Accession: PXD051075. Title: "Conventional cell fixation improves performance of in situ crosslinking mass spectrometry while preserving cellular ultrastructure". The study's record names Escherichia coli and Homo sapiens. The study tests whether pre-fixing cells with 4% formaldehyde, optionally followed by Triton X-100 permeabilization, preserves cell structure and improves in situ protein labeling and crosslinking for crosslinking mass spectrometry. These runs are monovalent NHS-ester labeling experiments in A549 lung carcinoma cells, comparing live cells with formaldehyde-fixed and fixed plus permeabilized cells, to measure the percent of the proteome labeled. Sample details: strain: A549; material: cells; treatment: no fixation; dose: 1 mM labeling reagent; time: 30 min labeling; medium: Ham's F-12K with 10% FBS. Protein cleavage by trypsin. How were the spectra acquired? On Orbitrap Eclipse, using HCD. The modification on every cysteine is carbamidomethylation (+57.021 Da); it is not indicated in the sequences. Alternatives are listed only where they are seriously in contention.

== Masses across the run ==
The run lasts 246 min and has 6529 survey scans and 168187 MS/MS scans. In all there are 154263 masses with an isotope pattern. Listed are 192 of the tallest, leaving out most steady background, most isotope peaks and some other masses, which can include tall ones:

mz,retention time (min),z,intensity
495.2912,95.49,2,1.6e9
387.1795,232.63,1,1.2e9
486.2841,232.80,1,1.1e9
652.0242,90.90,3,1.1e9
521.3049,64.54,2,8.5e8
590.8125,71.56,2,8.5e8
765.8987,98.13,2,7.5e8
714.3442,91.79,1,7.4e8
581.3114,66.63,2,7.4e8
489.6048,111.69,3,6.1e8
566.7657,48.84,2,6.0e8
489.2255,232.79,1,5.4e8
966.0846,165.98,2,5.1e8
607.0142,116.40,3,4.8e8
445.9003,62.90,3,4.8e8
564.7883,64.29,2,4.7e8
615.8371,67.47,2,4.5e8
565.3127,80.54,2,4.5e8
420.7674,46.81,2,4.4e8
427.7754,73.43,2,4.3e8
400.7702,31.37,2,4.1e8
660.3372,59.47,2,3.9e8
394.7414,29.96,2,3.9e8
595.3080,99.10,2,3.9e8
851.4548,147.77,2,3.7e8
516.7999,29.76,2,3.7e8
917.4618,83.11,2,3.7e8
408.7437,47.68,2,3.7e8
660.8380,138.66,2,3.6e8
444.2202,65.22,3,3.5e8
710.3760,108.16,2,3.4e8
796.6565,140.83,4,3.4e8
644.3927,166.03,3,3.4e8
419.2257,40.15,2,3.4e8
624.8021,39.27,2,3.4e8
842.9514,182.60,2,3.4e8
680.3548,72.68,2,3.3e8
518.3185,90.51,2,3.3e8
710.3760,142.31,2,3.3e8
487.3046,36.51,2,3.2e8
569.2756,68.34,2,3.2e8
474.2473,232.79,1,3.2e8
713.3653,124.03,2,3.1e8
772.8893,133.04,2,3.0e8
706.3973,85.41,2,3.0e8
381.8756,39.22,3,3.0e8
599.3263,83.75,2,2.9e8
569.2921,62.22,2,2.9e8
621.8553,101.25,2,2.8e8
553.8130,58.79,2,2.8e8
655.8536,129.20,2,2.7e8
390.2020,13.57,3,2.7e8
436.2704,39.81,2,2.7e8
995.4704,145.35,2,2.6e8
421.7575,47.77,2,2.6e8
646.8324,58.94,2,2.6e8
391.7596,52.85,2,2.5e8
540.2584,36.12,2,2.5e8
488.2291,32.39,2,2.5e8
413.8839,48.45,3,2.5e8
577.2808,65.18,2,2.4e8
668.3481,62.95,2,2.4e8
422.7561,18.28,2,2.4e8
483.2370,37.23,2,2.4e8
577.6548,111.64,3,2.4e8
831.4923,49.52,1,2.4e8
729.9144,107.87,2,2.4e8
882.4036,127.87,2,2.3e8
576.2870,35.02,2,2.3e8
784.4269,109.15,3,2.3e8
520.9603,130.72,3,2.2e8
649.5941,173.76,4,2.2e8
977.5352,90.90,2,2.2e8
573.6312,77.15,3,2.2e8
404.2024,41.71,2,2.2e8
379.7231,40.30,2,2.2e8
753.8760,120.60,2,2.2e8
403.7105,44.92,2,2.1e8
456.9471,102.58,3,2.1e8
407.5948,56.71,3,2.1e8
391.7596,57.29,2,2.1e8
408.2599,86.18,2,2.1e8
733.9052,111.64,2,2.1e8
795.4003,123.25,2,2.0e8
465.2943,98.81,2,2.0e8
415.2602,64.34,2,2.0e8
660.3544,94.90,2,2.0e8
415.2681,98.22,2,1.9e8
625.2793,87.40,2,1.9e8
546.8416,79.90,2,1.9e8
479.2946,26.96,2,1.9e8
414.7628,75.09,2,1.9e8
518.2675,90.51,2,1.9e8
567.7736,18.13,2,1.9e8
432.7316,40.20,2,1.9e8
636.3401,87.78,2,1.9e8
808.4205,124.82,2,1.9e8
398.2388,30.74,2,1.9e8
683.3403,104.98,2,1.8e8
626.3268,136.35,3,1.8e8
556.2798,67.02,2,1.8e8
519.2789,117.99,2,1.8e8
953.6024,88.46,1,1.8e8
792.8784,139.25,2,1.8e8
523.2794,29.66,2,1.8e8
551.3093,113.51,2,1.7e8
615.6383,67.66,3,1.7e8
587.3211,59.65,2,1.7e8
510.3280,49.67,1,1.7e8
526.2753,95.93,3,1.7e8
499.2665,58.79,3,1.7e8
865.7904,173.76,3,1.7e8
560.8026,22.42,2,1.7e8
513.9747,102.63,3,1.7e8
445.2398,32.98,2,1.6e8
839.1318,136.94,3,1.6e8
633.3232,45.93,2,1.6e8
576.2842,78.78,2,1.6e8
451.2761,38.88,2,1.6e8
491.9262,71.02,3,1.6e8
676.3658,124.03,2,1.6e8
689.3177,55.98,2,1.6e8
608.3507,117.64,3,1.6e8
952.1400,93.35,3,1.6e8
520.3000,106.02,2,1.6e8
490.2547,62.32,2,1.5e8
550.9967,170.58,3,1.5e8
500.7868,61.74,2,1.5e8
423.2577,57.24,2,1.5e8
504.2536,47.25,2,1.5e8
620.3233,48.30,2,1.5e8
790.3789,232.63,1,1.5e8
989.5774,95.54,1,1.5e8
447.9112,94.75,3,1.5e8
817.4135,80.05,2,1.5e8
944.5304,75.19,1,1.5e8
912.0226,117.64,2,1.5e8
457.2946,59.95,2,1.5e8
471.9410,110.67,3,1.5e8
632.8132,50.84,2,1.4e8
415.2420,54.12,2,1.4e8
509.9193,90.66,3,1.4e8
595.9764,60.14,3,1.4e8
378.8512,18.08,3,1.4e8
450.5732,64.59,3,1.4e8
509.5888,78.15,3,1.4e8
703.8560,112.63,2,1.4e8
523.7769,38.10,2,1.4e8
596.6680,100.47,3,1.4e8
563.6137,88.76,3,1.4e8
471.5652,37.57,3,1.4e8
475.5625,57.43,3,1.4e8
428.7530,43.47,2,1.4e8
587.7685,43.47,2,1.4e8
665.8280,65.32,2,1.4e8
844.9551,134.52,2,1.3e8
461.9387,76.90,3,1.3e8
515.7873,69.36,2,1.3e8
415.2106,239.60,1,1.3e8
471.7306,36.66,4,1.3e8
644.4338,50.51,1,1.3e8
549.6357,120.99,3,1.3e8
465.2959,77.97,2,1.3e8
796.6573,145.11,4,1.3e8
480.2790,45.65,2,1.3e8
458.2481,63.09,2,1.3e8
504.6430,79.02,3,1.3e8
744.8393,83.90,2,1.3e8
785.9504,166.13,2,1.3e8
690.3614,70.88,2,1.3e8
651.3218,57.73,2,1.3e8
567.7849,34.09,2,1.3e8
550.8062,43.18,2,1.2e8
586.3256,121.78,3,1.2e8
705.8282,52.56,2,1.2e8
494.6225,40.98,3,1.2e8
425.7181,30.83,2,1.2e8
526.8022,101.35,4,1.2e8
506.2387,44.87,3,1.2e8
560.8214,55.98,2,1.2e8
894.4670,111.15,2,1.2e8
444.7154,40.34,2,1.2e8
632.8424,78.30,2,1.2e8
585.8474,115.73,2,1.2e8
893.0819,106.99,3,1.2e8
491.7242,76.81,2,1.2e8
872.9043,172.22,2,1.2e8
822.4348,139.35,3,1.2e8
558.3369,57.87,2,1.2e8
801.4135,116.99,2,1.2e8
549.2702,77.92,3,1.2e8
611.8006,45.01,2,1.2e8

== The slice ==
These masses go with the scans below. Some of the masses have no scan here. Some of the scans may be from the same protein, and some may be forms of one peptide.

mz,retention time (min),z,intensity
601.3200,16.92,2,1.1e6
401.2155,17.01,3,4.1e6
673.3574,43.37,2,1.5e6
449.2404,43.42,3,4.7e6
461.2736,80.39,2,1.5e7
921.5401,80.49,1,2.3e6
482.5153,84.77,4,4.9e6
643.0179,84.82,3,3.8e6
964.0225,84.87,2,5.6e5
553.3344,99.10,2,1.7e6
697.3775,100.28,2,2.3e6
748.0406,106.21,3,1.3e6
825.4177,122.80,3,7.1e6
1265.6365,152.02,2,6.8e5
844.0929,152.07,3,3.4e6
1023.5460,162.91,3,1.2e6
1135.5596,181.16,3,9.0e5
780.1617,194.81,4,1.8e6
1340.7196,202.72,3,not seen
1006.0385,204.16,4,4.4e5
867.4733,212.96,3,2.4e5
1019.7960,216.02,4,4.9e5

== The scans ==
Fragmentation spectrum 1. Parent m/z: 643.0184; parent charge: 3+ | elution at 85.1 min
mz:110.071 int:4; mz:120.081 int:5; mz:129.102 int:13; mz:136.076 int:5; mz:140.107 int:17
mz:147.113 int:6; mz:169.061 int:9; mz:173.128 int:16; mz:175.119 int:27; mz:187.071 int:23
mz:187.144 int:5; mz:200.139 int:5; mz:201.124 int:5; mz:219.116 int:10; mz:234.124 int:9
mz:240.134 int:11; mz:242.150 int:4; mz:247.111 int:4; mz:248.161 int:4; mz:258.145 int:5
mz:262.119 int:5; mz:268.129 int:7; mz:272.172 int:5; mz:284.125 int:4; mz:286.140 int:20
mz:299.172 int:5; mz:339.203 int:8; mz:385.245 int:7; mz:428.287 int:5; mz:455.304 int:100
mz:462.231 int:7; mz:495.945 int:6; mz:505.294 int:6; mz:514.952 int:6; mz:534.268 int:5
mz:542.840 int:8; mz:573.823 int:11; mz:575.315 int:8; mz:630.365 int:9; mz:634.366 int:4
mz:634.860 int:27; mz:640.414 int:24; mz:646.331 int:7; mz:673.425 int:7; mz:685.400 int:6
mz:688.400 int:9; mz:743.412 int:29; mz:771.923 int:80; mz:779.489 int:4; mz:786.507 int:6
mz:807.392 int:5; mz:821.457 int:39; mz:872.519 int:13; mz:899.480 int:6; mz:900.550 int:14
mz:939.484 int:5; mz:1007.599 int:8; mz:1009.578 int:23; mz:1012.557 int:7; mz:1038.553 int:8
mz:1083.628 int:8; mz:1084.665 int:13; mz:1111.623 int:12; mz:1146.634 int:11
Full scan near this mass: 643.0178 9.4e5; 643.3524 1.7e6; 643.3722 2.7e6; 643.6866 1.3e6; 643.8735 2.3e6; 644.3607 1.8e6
Peaks accounted for:
  110.071 imm H
  169.061 b2-H2O
  173.128 int. LS-CO
  175.119 y1
  187.071 b2
  201.124 int. LS
  258.145 a3
  268.129 b3-H2O
  284.125 int. GPE
  286.140 b3
  385.245 int. LLSA
  462.231 y4
  505.294 y8^2+
  573.823 y9^2+
  575.315 y5
  630.365 y10^2+
  688.400 y6
  743.412 y12^2+
  771.923 y13^2+
  821.457 y14^2+
  872.519 y7
  1009.578 y8
  1146.634 y9
Candidate: EGVVGPELHHK(+56.03)LLSAER - 90%
From: Plectin (PLEC, Q15149)

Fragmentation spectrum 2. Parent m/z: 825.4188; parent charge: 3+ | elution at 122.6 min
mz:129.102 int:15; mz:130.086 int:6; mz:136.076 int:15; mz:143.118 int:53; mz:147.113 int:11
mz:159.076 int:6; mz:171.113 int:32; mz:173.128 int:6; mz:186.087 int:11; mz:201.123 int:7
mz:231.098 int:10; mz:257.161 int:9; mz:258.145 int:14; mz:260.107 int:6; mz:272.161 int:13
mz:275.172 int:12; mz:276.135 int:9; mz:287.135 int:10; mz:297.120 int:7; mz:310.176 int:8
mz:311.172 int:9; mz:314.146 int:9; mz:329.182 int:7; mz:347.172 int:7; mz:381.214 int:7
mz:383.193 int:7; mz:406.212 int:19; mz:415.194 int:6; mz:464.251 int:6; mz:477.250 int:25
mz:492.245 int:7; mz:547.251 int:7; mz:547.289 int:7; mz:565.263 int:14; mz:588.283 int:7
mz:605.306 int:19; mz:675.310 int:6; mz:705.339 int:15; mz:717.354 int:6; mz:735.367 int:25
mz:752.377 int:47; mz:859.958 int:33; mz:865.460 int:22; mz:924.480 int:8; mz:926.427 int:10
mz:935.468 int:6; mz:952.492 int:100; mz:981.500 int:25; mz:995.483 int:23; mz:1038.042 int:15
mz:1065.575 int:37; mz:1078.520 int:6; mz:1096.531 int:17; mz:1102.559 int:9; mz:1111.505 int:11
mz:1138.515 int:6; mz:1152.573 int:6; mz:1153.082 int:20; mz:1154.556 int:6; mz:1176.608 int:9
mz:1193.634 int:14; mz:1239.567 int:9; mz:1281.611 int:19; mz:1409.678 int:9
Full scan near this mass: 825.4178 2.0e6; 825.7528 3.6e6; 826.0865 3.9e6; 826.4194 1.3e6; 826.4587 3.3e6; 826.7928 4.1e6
Peaks accounted for:
  129.102 y1-H2O
  130.086 y1-NH3
  136.076 imm Y
  143.118 a2
  147.113 y1
  159.076 int. TG
  171.113 b2
  173.128 int. VT-CO
  186.087 int. GQ
  201.123 int. VT
  257.161 y2-H2O
  258.145 y2-NH3
  260.107 int. MQ
  272.161 b3
  275.172 y2
  276.135 int. FQ
  287.135 int. TGQ
  311.172 b4-H2O
  314.146 int. GQQ
  329.182 b4
  347.172 int. FQA
  406.212 y3
  415.194 int. TGQQ
  464.251 a5
  477.250 y4
  492.245 b5
  547.251 int. PYTGQ
  588.283 y5-NH3
  605.306 y5
  675.310 int. PYTGQQ
  705.339 b13^2+
  717.354 b7-H2O
  735.367 b7
  752.377 y6
  865.460 y7
  935.468 b17^2+
  952.492 y8
  995.483 b9
  1065.575 y9
  1078.520 b10-H2O
  1096.531 b10
  1152.573 y20^2+
  1176.608 y10-NH3
  1193.634 y10
  1281.611 b12
  1409.678 b13
Candidate: AVTGYKDPYTGQQISLFQAMQK - 99%
From: Plectin (PLEC, Q15149)

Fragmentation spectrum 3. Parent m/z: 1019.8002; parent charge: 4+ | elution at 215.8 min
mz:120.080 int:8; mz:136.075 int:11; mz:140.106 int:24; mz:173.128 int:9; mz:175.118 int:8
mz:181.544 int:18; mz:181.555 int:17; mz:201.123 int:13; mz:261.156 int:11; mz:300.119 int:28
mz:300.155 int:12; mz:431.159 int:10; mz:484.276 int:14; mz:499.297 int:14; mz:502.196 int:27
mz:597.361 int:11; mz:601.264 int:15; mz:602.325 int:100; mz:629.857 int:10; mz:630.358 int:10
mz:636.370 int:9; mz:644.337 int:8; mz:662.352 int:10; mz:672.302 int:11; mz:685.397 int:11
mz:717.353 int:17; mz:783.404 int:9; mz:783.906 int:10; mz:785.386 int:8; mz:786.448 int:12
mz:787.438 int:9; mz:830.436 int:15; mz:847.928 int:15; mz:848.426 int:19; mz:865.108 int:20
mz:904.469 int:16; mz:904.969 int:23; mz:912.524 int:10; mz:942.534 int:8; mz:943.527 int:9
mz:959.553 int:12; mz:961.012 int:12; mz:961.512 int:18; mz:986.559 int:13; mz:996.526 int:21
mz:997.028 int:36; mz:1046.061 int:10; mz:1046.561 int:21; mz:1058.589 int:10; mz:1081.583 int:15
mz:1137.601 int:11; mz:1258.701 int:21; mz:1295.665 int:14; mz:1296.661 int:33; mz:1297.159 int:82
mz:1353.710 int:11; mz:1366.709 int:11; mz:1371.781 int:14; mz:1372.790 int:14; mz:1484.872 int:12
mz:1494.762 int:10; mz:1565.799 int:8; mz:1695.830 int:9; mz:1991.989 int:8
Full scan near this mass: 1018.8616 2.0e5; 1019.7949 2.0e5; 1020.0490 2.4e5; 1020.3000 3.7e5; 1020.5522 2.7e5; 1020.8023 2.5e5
Peaks accounted for:
  136.075 imm Y
  173.128 a2
  175.118 y1
  201.123 b2
  300.119 int. PSD
  300.155 int. K(+56.03)D
  431.159 int. PSDM
  484.276 int. K(+56.03)K(+56.03)D
  502.196 int. PSDMA
  597.361 int. LK(+56.03)K(+56.03)D
  601.264 int. PSDMAV
  602.325 y6
  629.857 b10^2+
  630.358 b10^2+ iso1
  644.337 b6-H2O
  662.352 b6
  717.353 y7
  783.404 y16^2+
  783.906 y16^2+ iso1
  830.436 y8
  847.928 y17^2+
  848.426 y17^2+ iso1
  904.469 y18^2+
  904.969 y18^2+ iso1
  942.534 b8-NH3
  943.527 y9
  959.553 b8
  961.012 y19^2+
  961.512 y19^2+ iso1
  996.526 y20^2+
  997.028 y20^2+ iso1
  1046.061 y21^2+
  1046.561 y21^2+ iso1
  1081.583 y22^2+
  1137.601 y11
  1258.701 b10
  1295.665 y13
  1296.661 y26^2+
  1297.159 y26^2+ iso1
  1366.709 y14
  1371.781 b11
  1372.790 b11 iso1
  1484.872 b12
  1494.762 y15
  1565.799 y16
Candidate: LSIYNALK(+56.03)K(+56.03)DLLPSDMAVALLEAQAGTGHIIDPATSAR - 85%
From: Plectin (PLEC, Q15149)

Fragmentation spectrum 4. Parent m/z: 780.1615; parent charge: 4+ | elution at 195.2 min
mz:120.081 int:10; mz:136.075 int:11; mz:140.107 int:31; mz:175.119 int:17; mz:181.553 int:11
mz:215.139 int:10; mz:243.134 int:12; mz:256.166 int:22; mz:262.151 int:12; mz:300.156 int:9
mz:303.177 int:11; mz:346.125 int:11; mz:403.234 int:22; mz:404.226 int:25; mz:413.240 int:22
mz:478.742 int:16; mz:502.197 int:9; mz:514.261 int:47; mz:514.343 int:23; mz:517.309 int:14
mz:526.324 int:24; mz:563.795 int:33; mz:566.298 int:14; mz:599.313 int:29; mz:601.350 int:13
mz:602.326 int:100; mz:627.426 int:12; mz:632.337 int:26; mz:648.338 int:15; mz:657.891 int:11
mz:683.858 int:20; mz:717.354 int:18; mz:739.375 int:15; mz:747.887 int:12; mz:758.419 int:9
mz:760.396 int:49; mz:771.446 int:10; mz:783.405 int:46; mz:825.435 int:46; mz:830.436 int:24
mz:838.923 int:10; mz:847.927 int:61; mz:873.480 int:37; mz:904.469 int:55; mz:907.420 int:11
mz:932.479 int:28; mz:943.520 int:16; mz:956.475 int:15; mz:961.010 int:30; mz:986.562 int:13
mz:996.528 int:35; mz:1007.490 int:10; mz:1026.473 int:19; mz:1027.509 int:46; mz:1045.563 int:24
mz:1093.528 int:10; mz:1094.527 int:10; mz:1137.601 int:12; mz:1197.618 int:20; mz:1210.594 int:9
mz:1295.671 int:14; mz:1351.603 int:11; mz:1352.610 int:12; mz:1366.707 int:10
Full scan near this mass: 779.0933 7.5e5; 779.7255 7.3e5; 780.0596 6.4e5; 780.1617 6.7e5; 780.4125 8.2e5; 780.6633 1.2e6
Against scan 3, the neutral mass is about 958.55 Da lighter. Recurring here: scan 3's y11, y13, y14, y16^2+, y17^2+, y18^2+, y19^2+ and y20^2+. Shifted by that mass: scan 3's b12 to 526.324 (b4 here).
Peaks accounted for:
  175.119 y1
  215.139 int. LE-CO
  243.134 int. LE
  300.156 b2
  413.240 b3
  478.742 b8^2+
  502.197 int. PSDMA
  514.261 b9^2+
  526.324 b4
  563.795 b10^2+
  599.313 b11^2+
  602.326 y6
  648.338 y13^2+
  683.858 y14^2+
  717.354 y7
  739.375 y15-NH3^2+
  747.887 y15^2+
  783.405 y16^2+
  825.435 b7
  830.436 y8
  838.923 y17-H2O^2+
  847.927 y17^2+
  904.469 y18^2+
  943.520 y9
  956.475 b8
  961.010 y19^2+
  996.528 y20^2+
  1027.509 b9
  1137.601 y11
  1197.618 b11
  1295.671 y13
  1366.707 y14
Candidate: K(+56.03)DLLPSDMAVALLEAQAGTGHIIDPATSAR - 50% or (+56.03)-KDLLPSDMAVALLEAQAGTGHIIDPATSAR - 30%
The peaks do not settle the modification site.
From: Plectin (PLEC, Q15149)

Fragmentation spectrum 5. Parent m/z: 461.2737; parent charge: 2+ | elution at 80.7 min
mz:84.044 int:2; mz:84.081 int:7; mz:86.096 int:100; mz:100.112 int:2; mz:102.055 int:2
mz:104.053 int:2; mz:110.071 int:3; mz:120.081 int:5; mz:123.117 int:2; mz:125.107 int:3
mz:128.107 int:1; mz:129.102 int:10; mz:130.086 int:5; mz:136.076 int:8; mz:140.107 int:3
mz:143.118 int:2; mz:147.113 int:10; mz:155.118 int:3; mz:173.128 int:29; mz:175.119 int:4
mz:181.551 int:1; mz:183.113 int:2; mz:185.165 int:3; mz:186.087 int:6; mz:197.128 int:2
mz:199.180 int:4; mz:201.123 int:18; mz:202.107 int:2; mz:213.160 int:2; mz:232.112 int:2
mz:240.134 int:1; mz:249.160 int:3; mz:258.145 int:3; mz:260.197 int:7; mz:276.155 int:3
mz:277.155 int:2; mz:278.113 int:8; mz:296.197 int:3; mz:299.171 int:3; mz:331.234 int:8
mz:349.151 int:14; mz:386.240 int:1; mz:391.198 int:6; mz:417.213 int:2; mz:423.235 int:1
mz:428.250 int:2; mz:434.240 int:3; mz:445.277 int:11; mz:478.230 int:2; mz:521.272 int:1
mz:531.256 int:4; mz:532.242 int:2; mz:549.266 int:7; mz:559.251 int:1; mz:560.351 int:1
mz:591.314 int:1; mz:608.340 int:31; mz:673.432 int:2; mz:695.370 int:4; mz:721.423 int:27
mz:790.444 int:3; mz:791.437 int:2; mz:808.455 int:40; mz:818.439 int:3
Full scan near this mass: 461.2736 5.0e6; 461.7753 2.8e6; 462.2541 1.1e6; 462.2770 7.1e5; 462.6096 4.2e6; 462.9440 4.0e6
Peaks accounted for:
  84.081 imm K-NH3
  86.096 imm L/I
  129.102 y1-H2O
  130.086 y1-NH3
  136.076 imm Y
  147.113 y1
  173.128 a2
  183.113 b2-H2O
  186.087 int. NA
  201.123 b2
  249.160 int. IY-CO
  260.197 y2
  277.155 int. IY
  278.113 int. YN
  296.197 b3-H2O
  299.171 int. NAL
  331.234 y3
  349.151 int. YNA
  391.198 int. IYN
  428.250 y4-NH3
  445.277 y4
  478.230 int. SIYN
  591.314 b5
  608.340 y5
  721.423 y6
  790.444 y7-H2O
  791.437 y7-NH3
  808.455 y7
Candidate: LSIYNALK - 99%
From: Plectin (PLEC, Q15149)

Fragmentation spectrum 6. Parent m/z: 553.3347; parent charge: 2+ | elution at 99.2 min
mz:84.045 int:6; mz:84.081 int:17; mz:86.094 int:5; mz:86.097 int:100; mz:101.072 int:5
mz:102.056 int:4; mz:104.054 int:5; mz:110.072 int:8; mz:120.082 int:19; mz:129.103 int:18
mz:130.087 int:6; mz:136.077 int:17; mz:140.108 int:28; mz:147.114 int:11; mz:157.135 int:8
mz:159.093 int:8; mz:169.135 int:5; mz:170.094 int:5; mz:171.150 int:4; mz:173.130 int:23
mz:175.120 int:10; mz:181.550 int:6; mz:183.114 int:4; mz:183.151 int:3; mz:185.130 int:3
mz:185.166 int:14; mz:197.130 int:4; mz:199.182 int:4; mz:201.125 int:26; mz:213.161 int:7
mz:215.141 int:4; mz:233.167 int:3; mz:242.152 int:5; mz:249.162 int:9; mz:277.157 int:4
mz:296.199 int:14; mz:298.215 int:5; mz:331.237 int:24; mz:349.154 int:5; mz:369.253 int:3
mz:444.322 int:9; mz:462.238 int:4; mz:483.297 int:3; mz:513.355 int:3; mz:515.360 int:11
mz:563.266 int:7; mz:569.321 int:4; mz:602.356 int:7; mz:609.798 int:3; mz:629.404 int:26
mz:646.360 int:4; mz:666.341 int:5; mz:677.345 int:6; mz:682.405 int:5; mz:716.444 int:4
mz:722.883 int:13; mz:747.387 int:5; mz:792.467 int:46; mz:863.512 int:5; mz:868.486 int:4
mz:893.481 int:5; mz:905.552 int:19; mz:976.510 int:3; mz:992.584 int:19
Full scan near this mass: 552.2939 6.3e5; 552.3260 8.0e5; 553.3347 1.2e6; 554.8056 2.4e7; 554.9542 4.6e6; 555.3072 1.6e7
Against scan 5, the neutral mass is about 184.12 Da heavier. The peaks in common include scan 5's b2 and y1. Shifted by that mass: scan 5's y2 to 444.322 (y3 here), y3 to 515.360 (y4 here), y4 to 629.404 (y5 here), y5 to 792.467 (y6 here), y6 to 905.552 (y7 here).
Peaks accounted for:
  84.081 imm K-NH3
  86.097 imm L/I
  129.103 y1-H2O
  130.087 y1-NH3
  136.077 imm Y
  147.114 y1
  157.135 int. AL-CO
  173.130 a2
  183.114 b2-H2O
  185.130 int. AL
  201.125 b2
  249.162 int. IY-CO
  277.157 int. IY
  296.199 b3-H2O
  298.215 int. LK(+56.03)
  331.237 y2
  349.154 int. YNA
  369.253 int. ALK(+56.03)
  444.322 y3
  462.238 int. IYNA
  483.297 int. NALK(+56.03)
  515.360 y4
  629.404 y5
  792.467 y6
  905.552 y7
  992.584 y8
Candidate: LSIYNALK(+56.03)K - 90%
From: Plectin (PLEC, Q15149)

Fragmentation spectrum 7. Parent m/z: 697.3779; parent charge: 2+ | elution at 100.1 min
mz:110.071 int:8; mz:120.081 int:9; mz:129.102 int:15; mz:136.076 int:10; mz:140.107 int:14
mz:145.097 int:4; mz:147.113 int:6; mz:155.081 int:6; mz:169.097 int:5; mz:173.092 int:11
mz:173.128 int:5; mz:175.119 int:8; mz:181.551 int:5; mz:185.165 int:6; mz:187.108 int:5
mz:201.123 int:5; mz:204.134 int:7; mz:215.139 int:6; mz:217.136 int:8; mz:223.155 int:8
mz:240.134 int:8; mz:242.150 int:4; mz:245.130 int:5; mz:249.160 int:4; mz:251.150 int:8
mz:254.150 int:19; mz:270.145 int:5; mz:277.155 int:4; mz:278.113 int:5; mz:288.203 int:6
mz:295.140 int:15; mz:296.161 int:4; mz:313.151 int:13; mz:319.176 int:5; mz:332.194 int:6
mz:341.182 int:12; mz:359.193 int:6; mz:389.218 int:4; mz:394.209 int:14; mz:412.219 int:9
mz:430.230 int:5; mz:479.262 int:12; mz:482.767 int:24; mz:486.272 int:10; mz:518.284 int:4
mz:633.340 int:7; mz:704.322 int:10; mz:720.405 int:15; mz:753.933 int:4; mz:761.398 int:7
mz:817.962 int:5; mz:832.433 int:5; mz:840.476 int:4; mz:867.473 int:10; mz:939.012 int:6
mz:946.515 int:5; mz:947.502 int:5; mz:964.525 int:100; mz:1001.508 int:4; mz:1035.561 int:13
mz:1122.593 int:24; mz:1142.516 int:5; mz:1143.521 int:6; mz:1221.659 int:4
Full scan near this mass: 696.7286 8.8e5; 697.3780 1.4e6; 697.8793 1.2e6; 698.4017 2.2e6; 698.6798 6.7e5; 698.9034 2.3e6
Peaks accounted for:
  120.081 imm F
  129.102 y1-H2O
  145.097 a2
  147.113 y1
  155.081 b2-H2O
  169.097 int. AP
  173.092 b2
  173.128 int. TV-CO
  187.108 y2-NH3
  201.123 int. TV
  204.134 y2
  242.150 int. GK(+56.03)
  245.130 int. PF
  254.150 b3-H2O
  332.194 y3
  341.182 b4-H2O
  359.193 b4
  389.218 int. FGK(+56.03)
  412.219 b5-H2O
  430.230 b5
  479.262 y4
  482.767 y8^2+
  486.272 int. PFGK(+56.03)
  518.284 y9^2+
  633.340 int. PFGK(+56.03)F
  720.405 y6
  761.398 int. PFGK(+56.03)FQ
  867.473 y7
  947.502 y8-NH3
  964.525 y8
  1035.561 y9
  1122.593 y10
  1221.659 y11
Candidate: ATVSAPFGK(+56.03)FQGK - 90%
From: Plectin (PLEC, Q15149)

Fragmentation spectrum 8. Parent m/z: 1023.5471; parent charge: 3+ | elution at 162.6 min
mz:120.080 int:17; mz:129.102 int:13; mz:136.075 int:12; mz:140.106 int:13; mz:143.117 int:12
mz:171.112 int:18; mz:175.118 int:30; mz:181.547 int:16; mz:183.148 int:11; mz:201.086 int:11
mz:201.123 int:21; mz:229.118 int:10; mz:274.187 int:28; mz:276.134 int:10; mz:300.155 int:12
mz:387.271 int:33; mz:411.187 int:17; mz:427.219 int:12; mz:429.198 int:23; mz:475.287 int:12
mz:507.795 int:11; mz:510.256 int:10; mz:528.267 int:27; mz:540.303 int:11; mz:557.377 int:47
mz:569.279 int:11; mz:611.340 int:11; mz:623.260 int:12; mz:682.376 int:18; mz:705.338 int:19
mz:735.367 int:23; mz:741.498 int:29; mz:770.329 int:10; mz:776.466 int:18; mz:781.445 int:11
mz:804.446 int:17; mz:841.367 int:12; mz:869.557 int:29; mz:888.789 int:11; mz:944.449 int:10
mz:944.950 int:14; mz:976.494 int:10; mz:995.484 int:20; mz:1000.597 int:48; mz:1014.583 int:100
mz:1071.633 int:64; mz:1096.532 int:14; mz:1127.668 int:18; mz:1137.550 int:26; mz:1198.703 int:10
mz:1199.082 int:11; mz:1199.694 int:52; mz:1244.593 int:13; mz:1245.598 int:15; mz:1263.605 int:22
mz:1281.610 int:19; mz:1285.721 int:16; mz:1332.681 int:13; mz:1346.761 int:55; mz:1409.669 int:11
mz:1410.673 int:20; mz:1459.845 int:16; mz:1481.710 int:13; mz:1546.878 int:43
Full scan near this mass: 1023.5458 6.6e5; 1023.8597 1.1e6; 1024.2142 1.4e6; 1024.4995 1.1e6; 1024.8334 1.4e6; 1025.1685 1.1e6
Against scan 2, the neutral mass is about 594.38 Da heavier. Recurring here: that scan's b2, b7, b9, b10, b12, b13 and b13^2+. Moved by the same mass: scan 2's y1 to 741.498 (y6 here), y2 to 869.557 (y7 here), y3 to 1000.597 (y8 here), y4 to 1071.633 (y9 here), y5 to 1199.694 (y10 here).
Peaks accounted for:
  120.080 imm F
  136.075 imm Y
  143.117 a2
  171.112 b2
  175.118 y1
  201.123 int. VT
  274.187 y2
  276.134 int. FQ
  387.271 y3
  557.377 y5
  705.338 b13^2+
  735.367 b7
  741.498 y6
  869.557 y7
  995.484 b9
  1000.597 y8
  1071.633 y9
  1096.532 b10
  1199.694 y10
  1263.605 b12-H2O
  1281.610 b12
  1332.681 b24-H2O^2+
  1346.761 y11
  1409.669 b13
  1459.845 y12
  1546.878 y13
Candidate: AVTGYKDPYTGQQISLFQAMQK(+56.03)GLIVR - 90%
From: Plectin (PLEC, Q15149)

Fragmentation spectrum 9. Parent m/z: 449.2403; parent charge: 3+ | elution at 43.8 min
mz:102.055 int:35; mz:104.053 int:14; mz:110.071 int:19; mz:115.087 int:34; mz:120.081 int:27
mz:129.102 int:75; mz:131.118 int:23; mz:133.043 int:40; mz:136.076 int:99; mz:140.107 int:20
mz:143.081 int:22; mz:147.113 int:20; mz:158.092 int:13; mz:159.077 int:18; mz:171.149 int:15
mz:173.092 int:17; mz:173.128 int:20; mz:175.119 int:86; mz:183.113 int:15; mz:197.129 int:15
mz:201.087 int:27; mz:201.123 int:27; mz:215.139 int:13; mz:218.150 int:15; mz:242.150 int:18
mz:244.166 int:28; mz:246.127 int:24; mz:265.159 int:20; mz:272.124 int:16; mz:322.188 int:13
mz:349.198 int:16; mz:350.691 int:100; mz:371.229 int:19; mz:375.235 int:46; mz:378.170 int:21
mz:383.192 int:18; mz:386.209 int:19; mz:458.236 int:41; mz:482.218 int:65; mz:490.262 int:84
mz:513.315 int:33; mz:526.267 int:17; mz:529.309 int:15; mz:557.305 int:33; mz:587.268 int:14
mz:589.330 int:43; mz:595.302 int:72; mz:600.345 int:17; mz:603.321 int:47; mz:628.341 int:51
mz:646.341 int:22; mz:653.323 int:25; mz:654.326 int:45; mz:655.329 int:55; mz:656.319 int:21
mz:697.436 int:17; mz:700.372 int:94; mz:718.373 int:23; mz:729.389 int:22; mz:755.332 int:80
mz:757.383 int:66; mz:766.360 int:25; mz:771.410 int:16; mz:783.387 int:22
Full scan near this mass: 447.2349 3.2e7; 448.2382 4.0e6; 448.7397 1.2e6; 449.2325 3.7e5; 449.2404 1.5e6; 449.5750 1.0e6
Peaks accounted for:
  102.055 imm E
  158.092 y1-NH3
  175.119 y1
  375.235 y3
  458.236 b4
  490.262 y4
  529.309 a5
  557.305 b5
  589.330 y5
  600.345 a6
  628.341 b6
  718.373 y6
  729.389 a7
  757.383 b7
Candidate: SVRDVAEVDTVR - 99%
From: Plectin (PLEC, Q15149)
Probably co-isolated: LKEIYENMAPGENKR [z=4] - b3 371.229, y5 603.321, y6 700.372, y7 771.410

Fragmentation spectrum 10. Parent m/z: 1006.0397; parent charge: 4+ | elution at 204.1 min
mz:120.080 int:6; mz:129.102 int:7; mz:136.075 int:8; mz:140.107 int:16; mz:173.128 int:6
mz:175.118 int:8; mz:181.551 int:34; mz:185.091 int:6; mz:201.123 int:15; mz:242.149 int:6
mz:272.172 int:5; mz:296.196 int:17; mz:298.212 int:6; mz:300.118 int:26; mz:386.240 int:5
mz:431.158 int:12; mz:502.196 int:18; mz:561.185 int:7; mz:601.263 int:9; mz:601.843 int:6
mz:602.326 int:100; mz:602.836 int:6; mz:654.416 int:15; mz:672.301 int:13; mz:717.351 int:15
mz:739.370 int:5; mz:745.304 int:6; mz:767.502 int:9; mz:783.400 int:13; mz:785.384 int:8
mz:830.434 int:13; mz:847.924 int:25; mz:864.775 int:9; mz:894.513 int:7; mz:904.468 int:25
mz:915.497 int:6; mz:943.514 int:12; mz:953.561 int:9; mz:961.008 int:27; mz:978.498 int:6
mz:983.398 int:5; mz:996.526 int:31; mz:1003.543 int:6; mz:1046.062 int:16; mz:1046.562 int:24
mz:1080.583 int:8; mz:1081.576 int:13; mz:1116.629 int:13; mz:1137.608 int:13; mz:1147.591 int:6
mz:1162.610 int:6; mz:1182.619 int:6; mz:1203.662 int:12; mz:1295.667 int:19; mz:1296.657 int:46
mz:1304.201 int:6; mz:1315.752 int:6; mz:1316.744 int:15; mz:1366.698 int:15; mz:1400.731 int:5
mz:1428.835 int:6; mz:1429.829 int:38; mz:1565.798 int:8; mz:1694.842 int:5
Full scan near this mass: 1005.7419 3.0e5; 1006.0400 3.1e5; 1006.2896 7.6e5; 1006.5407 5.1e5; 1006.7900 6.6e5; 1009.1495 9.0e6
Against scan 3, this peptide measures about 55.04 Da lighter. Shared peaks include that scan's y16^2+, y17^2+, y18^2+, y19^2+, y20^2+, y21^2+, y22^2+ and y26^2+. Moved by the same mass: that scan's b10 to 1203.662, b11 to 1316.744, b12 to 1429.829.
Peaks accounted for:
  136.075 imm Y
  173.128 a2
  175.118 y1
  185.091 int. PS
  201.123 b2
  242.149 int. AVA
  296.196 b3-H2O
  298.212 int. LK(+56.03)
  300.118 int. PSD
  431.158 int. PSDM
  502.196 int. PSDMA
  601.263 int. PSDMAV
  602.326 y6
  717.351 y7
  739.370 y15-NH3^2+
  783.400 y16^2+
  830.434 y8
  847.924 y17^2+
  864.775 y26^3+
  904.468 y18^2+
  943.514 y9
  961.008 y19^2+
  978.498 y29^3+
  996.526 y20^2+
  1046.062 y21^2+
  1046.562 y21^2+ iso1
  1080.583 y10
  1081.576 y22^2+
  1137.608 y11
  1203.662 b10
  1295.667 y13
  1296.657 y26^2+
  1316.744 b11
  1366.698 y14
  1400.731 y28-H2O^2+
  1429.829 b12
  1565.798 y16
  1694.842 y17
Candidate: LSIYN(+0.98)ALK(+56.03)KDLLPSDMAVALLEAQAGTGHIIDPATSAR - 70%
From: Plectin (PLEC, Q15149), if the peptide is right

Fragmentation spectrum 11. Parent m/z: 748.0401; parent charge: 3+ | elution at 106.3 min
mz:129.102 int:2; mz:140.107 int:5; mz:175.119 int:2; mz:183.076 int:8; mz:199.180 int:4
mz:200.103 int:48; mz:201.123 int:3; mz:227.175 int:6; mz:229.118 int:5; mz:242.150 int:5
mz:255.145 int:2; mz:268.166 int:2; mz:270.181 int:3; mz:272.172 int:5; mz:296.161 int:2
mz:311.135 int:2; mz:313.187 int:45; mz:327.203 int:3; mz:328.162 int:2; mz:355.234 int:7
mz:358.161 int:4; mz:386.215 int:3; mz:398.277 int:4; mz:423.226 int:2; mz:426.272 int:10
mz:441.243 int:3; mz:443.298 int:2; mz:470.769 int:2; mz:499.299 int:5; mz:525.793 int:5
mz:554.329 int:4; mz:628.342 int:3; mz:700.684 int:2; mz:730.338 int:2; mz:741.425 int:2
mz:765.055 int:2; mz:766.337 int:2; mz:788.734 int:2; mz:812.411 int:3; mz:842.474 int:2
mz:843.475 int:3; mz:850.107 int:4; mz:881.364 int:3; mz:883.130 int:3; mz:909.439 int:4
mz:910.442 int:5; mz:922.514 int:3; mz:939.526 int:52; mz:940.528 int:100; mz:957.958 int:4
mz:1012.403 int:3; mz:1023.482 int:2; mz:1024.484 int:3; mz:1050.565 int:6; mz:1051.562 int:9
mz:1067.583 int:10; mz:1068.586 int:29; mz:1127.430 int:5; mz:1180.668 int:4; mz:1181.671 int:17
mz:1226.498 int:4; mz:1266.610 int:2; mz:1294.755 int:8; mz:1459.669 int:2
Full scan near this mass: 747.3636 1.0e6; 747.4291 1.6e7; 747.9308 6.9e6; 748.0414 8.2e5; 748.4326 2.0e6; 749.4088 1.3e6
Peaks accounted for:
  129.102 y1-H2O
  327.203 b3
  423.226 y3
  441.243 b5
  730.338 y12^2+
  957.958 y17^2+
  1459.669 y12
Candidate: AAK(+56.03)GGELVYTDSEARDVFEK as its M+1 isotope - 35%
From: Plectin (PLEC, Q15149), if the peptide is right

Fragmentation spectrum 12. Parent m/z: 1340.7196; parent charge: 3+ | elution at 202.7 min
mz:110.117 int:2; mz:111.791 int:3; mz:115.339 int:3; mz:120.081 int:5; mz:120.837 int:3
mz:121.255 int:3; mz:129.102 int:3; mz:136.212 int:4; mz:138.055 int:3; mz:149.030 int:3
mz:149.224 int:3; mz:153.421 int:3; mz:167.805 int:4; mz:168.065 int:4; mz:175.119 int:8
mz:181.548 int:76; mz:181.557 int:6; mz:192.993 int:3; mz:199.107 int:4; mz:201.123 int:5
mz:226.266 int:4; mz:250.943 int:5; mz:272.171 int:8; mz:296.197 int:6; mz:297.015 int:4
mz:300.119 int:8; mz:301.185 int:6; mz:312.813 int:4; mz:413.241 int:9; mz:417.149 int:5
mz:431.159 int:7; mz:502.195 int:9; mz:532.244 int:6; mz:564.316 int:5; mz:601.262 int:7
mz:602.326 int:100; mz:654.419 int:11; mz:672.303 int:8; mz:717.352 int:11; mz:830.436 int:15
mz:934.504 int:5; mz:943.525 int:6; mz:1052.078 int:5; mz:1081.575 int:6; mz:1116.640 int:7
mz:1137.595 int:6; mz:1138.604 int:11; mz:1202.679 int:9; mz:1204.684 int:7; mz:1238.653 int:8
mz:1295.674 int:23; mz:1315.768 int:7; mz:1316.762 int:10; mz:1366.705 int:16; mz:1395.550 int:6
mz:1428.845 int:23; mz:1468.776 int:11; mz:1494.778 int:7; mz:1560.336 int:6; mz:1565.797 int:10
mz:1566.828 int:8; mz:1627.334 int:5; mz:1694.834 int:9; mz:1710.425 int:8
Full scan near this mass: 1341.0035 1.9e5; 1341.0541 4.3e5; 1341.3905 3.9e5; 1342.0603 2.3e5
Peaks accounted for:
  175.119 y1
  201.123 b2
  296.197 b3-H2O
  300.119 int. PSD
  413.241 int. K(+56.03)DL
  431.159 int. PSDM
  502.195 int. PSDMA
  601.262 int. PSDMAV
  602.326 y6
  717.352 y7
  830.436 y8
  943.525 y9
  1081.575 y22^2+
  1137.595 y11
  1138.604 y23-NH3^2+
  1202.679 b10
  1238.653 y12
  1295.674 y13
  1315.768 b11
  1316.762 b11 iso1
  1366.705 y14
  1428.845 b12
  1494.778 y15
  1565.797 y16
  1694.834 y17
Candidate: LSIYNALKK(+56.03)DLLPSDMAVALLEAQAGTGHIIDPATSAR - 20% or LSIYNALK(+56.03)KDLLPSDMAVALLEAQAGTGHIIDPATSAR - 20%
The peaks do not settle the modification site.
From: Plectin (PLEC, Q15149), if the peptide is right

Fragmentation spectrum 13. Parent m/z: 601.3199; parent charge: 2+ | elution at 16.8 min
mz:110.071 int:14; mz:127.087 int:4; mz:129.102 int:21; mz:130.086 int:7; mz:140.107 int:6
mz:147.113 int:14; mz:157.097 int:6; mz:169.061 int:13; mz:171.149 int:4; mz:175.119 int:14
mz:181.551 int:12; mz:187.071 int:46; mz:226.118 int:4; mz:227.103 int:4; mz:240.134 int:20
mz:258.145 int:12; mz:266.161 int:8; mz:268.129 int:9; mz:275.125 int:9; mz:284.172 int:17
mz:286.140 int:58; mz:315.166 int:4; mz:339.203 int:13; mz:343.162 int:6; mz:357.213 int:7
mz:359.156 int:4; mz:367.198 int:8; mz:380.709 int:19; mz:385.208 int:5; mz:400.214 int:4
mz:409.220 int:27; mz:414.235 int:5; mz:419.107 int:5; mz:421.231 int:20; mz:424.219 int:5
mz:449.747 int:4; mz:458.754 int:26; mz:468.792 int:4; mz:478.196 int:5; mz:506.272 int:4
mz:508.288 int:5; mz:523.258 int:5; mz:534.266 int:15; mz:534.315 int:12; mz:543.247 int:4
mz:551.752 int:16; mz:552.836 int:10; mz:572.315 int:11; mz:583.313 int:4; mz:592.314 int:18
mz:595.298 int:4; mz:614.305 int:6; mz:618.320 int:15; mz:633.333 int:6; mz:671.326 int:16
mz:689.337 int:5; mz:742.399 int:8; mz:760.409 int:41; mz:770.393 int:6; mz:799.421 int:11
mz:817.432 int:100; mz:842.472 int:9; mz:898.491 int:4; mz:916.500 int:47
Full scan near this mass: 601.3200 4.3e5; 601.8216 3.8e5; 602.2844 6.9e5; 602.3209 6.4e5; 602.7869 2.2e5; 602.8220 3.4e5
Compared with scan 1, this peptide measures about 725.41 Da lighter. Shared peaks include that scan's b2 and b3. Moved by the same mass, divided by the ion's charge: scan 1's y7 to 147.113 (y1 here), y8 to 284.172 (y2 here), y9 to 421.231 (y3 here), y12^2+ to 380.709 (y6^2+ here), y13^2+ to 409.220 (y7^2+ here).
Peaks accounted for:
  110.071 imm H
  129.102 y1-H2O
  130.086 y1-NH3
  147.113 y1
  157.097 int. GV
  169.061 b2-H2O
  187.071 b2
  227.103 int. PE
  258.145 a3
  266.161 y2-H2O
  268.129 b3-H2O
  275.125 int. HH
  284.172 y2
  286.140 b3
  357.213 a4
  367.198 b4-H2O
  380.709 y6^2+
  385.208 b4
  400.214 y7-H2O^2+
  409.220 y7^2+
  421.231 y3
  424.219 b5-H2O
  449.747 y8-H2O^2+
  458.754 y8^2+
  508.288 y9^2+
  534.315 y4
  592.314 p-H2O^2+
  614.305 int. PELHH
  742.399 y6-H2O
  760.409 y6
  799.421 y7-H2O
  817.432 y7
  898.491 y8-H2O
  916.500 y8
Candidate: EGVVGPELHHK - 99%
From: Plectin (PLEC, Q15149)

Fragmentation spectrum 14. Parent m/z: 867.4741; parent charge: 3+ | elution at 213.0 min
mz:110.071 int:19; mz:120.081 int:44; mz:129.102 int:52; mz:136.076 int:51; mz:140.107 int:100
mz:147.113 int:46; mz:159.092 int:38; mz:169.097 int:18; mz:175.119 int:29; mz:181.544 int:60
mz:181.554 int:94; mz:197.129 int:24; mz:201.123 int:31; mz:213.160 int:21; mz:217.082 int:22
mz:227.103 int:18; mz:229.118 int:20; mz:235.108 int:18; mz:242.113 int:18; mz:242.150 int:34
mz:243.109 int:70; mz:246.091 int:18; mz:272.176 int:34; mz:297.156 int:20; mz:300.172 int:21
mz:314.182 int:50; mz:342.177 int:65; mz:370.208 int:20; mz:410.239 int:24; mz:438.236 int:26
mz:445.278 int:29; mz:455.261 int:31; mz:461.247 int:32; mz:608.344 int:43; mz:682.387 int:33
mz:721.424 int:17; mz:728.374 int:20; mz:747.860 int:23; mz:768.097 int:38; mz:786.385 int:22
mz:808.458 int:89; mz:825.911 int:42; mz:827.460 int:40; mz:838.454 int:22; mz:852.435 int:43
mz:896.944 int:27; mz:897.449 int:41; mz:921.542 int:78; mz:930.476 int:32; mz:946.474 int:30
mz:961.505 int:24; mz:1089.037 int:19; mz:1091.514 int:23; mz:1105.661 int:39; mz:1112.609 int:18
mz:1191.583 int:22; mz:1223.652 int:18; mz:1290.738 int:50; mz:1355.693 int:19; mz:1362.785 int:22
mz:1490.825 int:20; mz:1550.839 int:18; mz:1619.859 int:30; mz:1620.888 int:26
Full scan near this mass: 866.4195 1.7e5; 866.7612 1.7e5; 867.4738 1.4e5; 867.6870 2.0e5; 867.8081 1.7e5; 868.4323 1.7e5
Compared with scan 5, this peptide measures about 1678.87 Da heavier. Shared peaks include scan 5's y1, y4, y5, y6 and y7.
Peaks accounted for:
  129.102 y1-H2O
  136.076 imm Y
  147.113 y1
  159.092 imm W
  242.150 int. IAG
  243.109 b3
  314.182 a4
  342.177 b4
  370.208 int. GQK(+56.03)
  438.236 b5-NH3
  445.278 y4
  455.261 b5
  608.344 y5
  682.387 b8
  721.424 y6
  808.458 y7
  921.542 y8
  1105.661 y9
  1290.738 y11
  1490.825 y13
  1619.859 y14
Candidate: GANVIAGVWLEEAGQK(+56.03)LSIYNALK - 90%
From: Plectin (PLEC, Q15149)

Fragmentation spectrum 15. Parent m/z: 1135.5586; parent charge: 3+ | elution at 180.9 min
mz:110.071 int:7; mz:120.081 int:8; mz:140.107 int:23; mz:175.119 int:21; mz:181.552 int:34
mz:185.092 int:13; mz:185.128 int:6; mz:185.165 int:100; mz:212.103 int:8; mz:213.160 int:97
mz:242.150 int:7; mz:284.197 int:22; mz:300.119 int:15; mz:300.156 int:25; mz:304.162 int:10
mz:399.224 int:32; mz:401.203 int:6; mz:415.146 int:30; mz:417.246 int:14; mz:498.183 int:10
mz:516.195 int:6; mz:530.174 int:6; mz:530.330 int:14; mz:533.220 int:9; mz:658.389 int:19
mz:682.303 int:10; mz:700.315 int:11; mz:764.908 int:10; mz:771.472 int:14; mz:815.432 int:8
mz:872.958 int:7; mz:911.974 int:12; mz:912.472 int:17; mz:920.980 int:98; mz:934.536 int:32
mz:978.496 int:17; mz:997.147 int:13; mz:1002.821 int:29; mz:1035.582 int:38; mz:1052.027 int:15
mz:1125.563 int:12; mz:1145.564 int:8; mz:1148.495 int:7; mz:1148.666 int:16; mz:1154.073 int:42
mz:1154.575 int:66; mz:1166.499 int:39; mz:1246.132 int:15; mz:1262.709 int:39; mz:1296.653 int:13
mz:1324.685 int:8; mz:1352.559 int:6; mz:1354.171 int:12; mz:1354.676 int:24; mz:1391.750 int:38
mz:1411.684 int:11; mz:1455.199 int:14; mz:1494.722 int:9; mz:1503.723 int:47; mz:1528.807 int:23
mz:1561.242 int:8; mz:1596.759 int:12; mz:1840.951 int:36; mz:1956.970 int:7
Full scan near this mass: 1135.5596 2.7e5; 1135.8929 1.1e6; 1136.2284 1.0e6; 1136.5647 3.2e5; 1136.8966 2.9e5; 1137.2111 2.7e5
Peaks accounted for:
  110.071 imm H
  120.081 imm F
  175.119 y1
  185.092 int. PS
  185.128 int. LA
  185.165 a2
  212.103 int. PN
  213.160 b2
  242.150 int. K(+56.03)G
  284.197 b3
  300.119 int. DPS
  300.156 int. LAD
  304.162 y2
  399.224 b4
  401.203 int. DTK(+56.03)
  415.146 int. DPSD
  417.246 y3
  516.195 int. PSDDT
  530.330 y4
  658.389 y5
  700.315 int. PSDDTK(+56.03)
  764.908 y12^2+
  771.472 y6
  815.432 y13^2+
  911.974 y15-H2O^2+
  912.472 y15-NH3^2+
  920.980 y15^2+
  934.536 y7
  978.496 y16^2+
  1035.582 y8
  1052.027 y17^2+
  1125.563 y18^2+
  1145.564 y19-NH3^2+
  1148.666 y9
  1154.073 y19^2+
  1154.575 y19^2+ iso1
  1246.132 y20^2+
  1262.709 y10
  1296.653 y21^2+
  1354.171 y22^2+
  1354.676 y22^2+ iso1
  1391.750 y11
  1411.684 y23^2+
  1455.199 y24^2+
  1494.722 b26^2+
  1503.723 y25^2+
  1528.807 y12
  1561.242 y26^2+
  1596.759 y27^2+
  1840.951 y15
Candidate: VLADPSDDTK(+56.03)GFFDPNTHENLTYLQLLER - 90%
From: Plectin (PLEC, Q15149)

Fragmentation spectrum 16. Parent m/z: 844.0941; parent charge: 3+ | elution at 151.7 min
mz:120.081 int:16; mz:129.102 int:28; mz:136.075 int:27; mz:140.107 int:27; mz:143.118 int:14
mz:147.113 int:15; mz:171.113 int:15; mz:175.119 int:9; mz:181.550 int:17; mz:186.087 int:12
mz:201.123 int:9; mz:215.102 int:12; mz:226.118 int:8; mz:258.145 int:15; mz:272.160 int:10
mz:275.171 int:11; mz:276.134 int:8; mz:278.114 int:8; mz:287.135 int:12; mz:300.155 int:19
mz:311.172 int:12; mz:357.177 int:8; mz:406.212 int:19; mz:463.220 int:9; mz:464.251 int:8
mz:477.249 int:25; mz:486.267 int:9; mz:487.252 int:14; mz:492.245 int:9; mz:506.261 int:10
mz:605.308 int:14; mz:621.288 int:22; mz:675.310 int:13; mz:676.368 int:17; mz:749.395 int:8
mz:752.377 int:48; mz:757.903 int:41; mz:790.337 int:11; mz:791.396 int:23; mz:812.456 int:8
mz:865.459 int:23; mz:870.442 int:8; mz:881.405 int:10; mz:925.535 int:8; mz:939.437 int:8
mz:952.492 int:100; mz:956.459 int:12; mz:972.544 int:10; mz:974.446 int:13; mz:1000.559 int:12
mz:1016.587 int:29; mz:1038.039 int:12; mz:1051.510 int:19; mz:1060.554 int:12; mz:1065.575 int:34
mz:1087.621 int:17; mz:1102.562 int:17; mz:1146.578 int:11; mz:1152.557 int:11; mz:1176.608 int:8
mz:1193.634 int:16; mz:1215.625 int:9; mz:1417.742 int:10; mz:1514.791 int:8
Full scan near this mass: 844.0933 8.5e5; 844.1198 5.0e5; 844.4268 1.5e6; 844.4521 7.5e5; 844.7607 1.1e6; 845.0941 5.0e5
Relative to scan 2, the neutral mass is about 56.03 Da heavier. Recurring here: scan 2's y3, y4, y5, y6, y7, y8, y9 and y10. Shifted by that mass: that scan's b7 to 791.396, b9 to 1051.510, b10 to 1152.557.
Peaks accounted for:
  120.081 imm F
  129.102 y1-H2O
  136.075 imm Y
  143.118 a2
  147.113 y1
  171.113 b2
  186.087 int. GQ
  201.123 int. VT
  258.145 y2-NH3
  272.160 b3
  275.171 y2
  276.134 int. FQ
  287.135 int. TGQ
  300.155 int. K(+56.03)D
  311.172 b4-H2O
  406.212 y3
  463.220 int. YK(+56.03)D
  464.251 a5
  477.249 y4
  492.245 b5
  506.261 int. TGYK(+56.03)
  605.308 y5
  675.310 int. PYTGQQ
  676.368 b6
  752.377 y6
  791.396 b7
  865.459 y7
  870.442 y15^2+
  952.492 y8
  1051.510 b9
  1065.575 y9
  1152.557 b10
  1176.608 y10-NH3
  1193.634 y10
Candidate: AVTGYK(+56.03)DPYTGQQISLFQAMQK - 90%
From: Plectin (PLEC, Q15149)

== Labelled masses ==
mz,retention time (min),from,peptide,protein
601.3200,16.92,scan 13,EGVVGPELHHK,PLEC
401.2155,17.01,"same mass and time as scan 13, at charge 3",EGVVGPELHHK,PLEC
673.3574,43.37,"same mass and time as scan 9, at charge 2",SVRDVAEVDTVR,PLEC
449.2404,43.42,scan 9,SVRDVAEVDTVR,PLEC
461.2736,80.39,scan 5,LSIYNALK,PLEC
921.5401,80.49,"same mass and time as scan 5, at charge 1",LSIYNALK,PLEC
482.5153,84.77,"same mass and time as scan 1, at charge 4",EGVVGPELHHK(+56.03)LLSAER,PLEC
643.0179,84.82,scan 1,EGVVGPELHHK(+56.03)LLSAER,PLEC
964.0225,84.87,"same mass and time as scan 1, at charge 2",EGVVGPELHHK(+56.03)LLSAER,PLEC
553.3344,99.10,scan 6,LSIYNALK(+56.03)K,PLEC
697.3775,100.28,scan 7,ATVSAPFGK(+56.03)FQGK,PLEC
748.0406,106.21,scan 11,AAK(+56.03)GGELVYTDSEARDVFEK as its M+1 isotope (only a guess),"PLEC, if the peptide is right"
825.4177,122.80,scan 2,AVTGYKDPYTGQQISLFQAMQK,PLEC
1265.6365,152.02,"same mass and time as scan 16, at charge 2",AVTGYK(+56.03)DPYTGQQISLFQAMQK,PLEC
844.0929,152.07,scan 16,AVTGYK(+56.03)DPYTGQQISLFQAMQK,PLEC
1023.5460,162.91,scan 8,AVTGYKDPYTGQQISLFQAMQK(+56.03)GLIVR,PLEC
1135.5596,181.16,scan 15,VLADPSDDTK(+56.03)GFFDPNTHENLTYLQLLER,PLEC
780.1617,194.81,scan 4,K(+56.03)DLLPSDMAVALLEAQAGTGHIIDPATSAR (site uncertain),PLEC
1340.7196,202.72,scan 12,LSIYNALKK(+56.03)DLLPSDMAVALLEAQAGTGHIIDPATSAR (only a guess),"PLEC, if the peptide is right"
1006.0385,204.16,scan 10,LSIYN(+0.98)ALK(+56.03)KDLLPSDMAVALLEAQAGTGHIIDPATSAR (uncertain),"PLEC, if the peptide is right"
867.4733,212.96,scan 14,GANVIAGVWLEEAGQK(+56.03)LSIYNALK,PLEC
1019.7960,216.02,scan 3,LSIYNALK(+56.03)K(+56.03)DLLPSDMAVALLEAQAGTGHIIDPATSAR,PLEC

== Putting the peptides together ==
- Scans 1, 2, 3, 4, 5, 6, 7, 8, 9, 13, 14, 15 and 16: 12 peptides of Plectin (PLEC, Q15149). These scans cover residues 2893-2936, 2979-3007, 3045-3057, 3143-3154 and 3159-3212 of its 4684 residues. Scans 10, 11 and 12 may belong here too.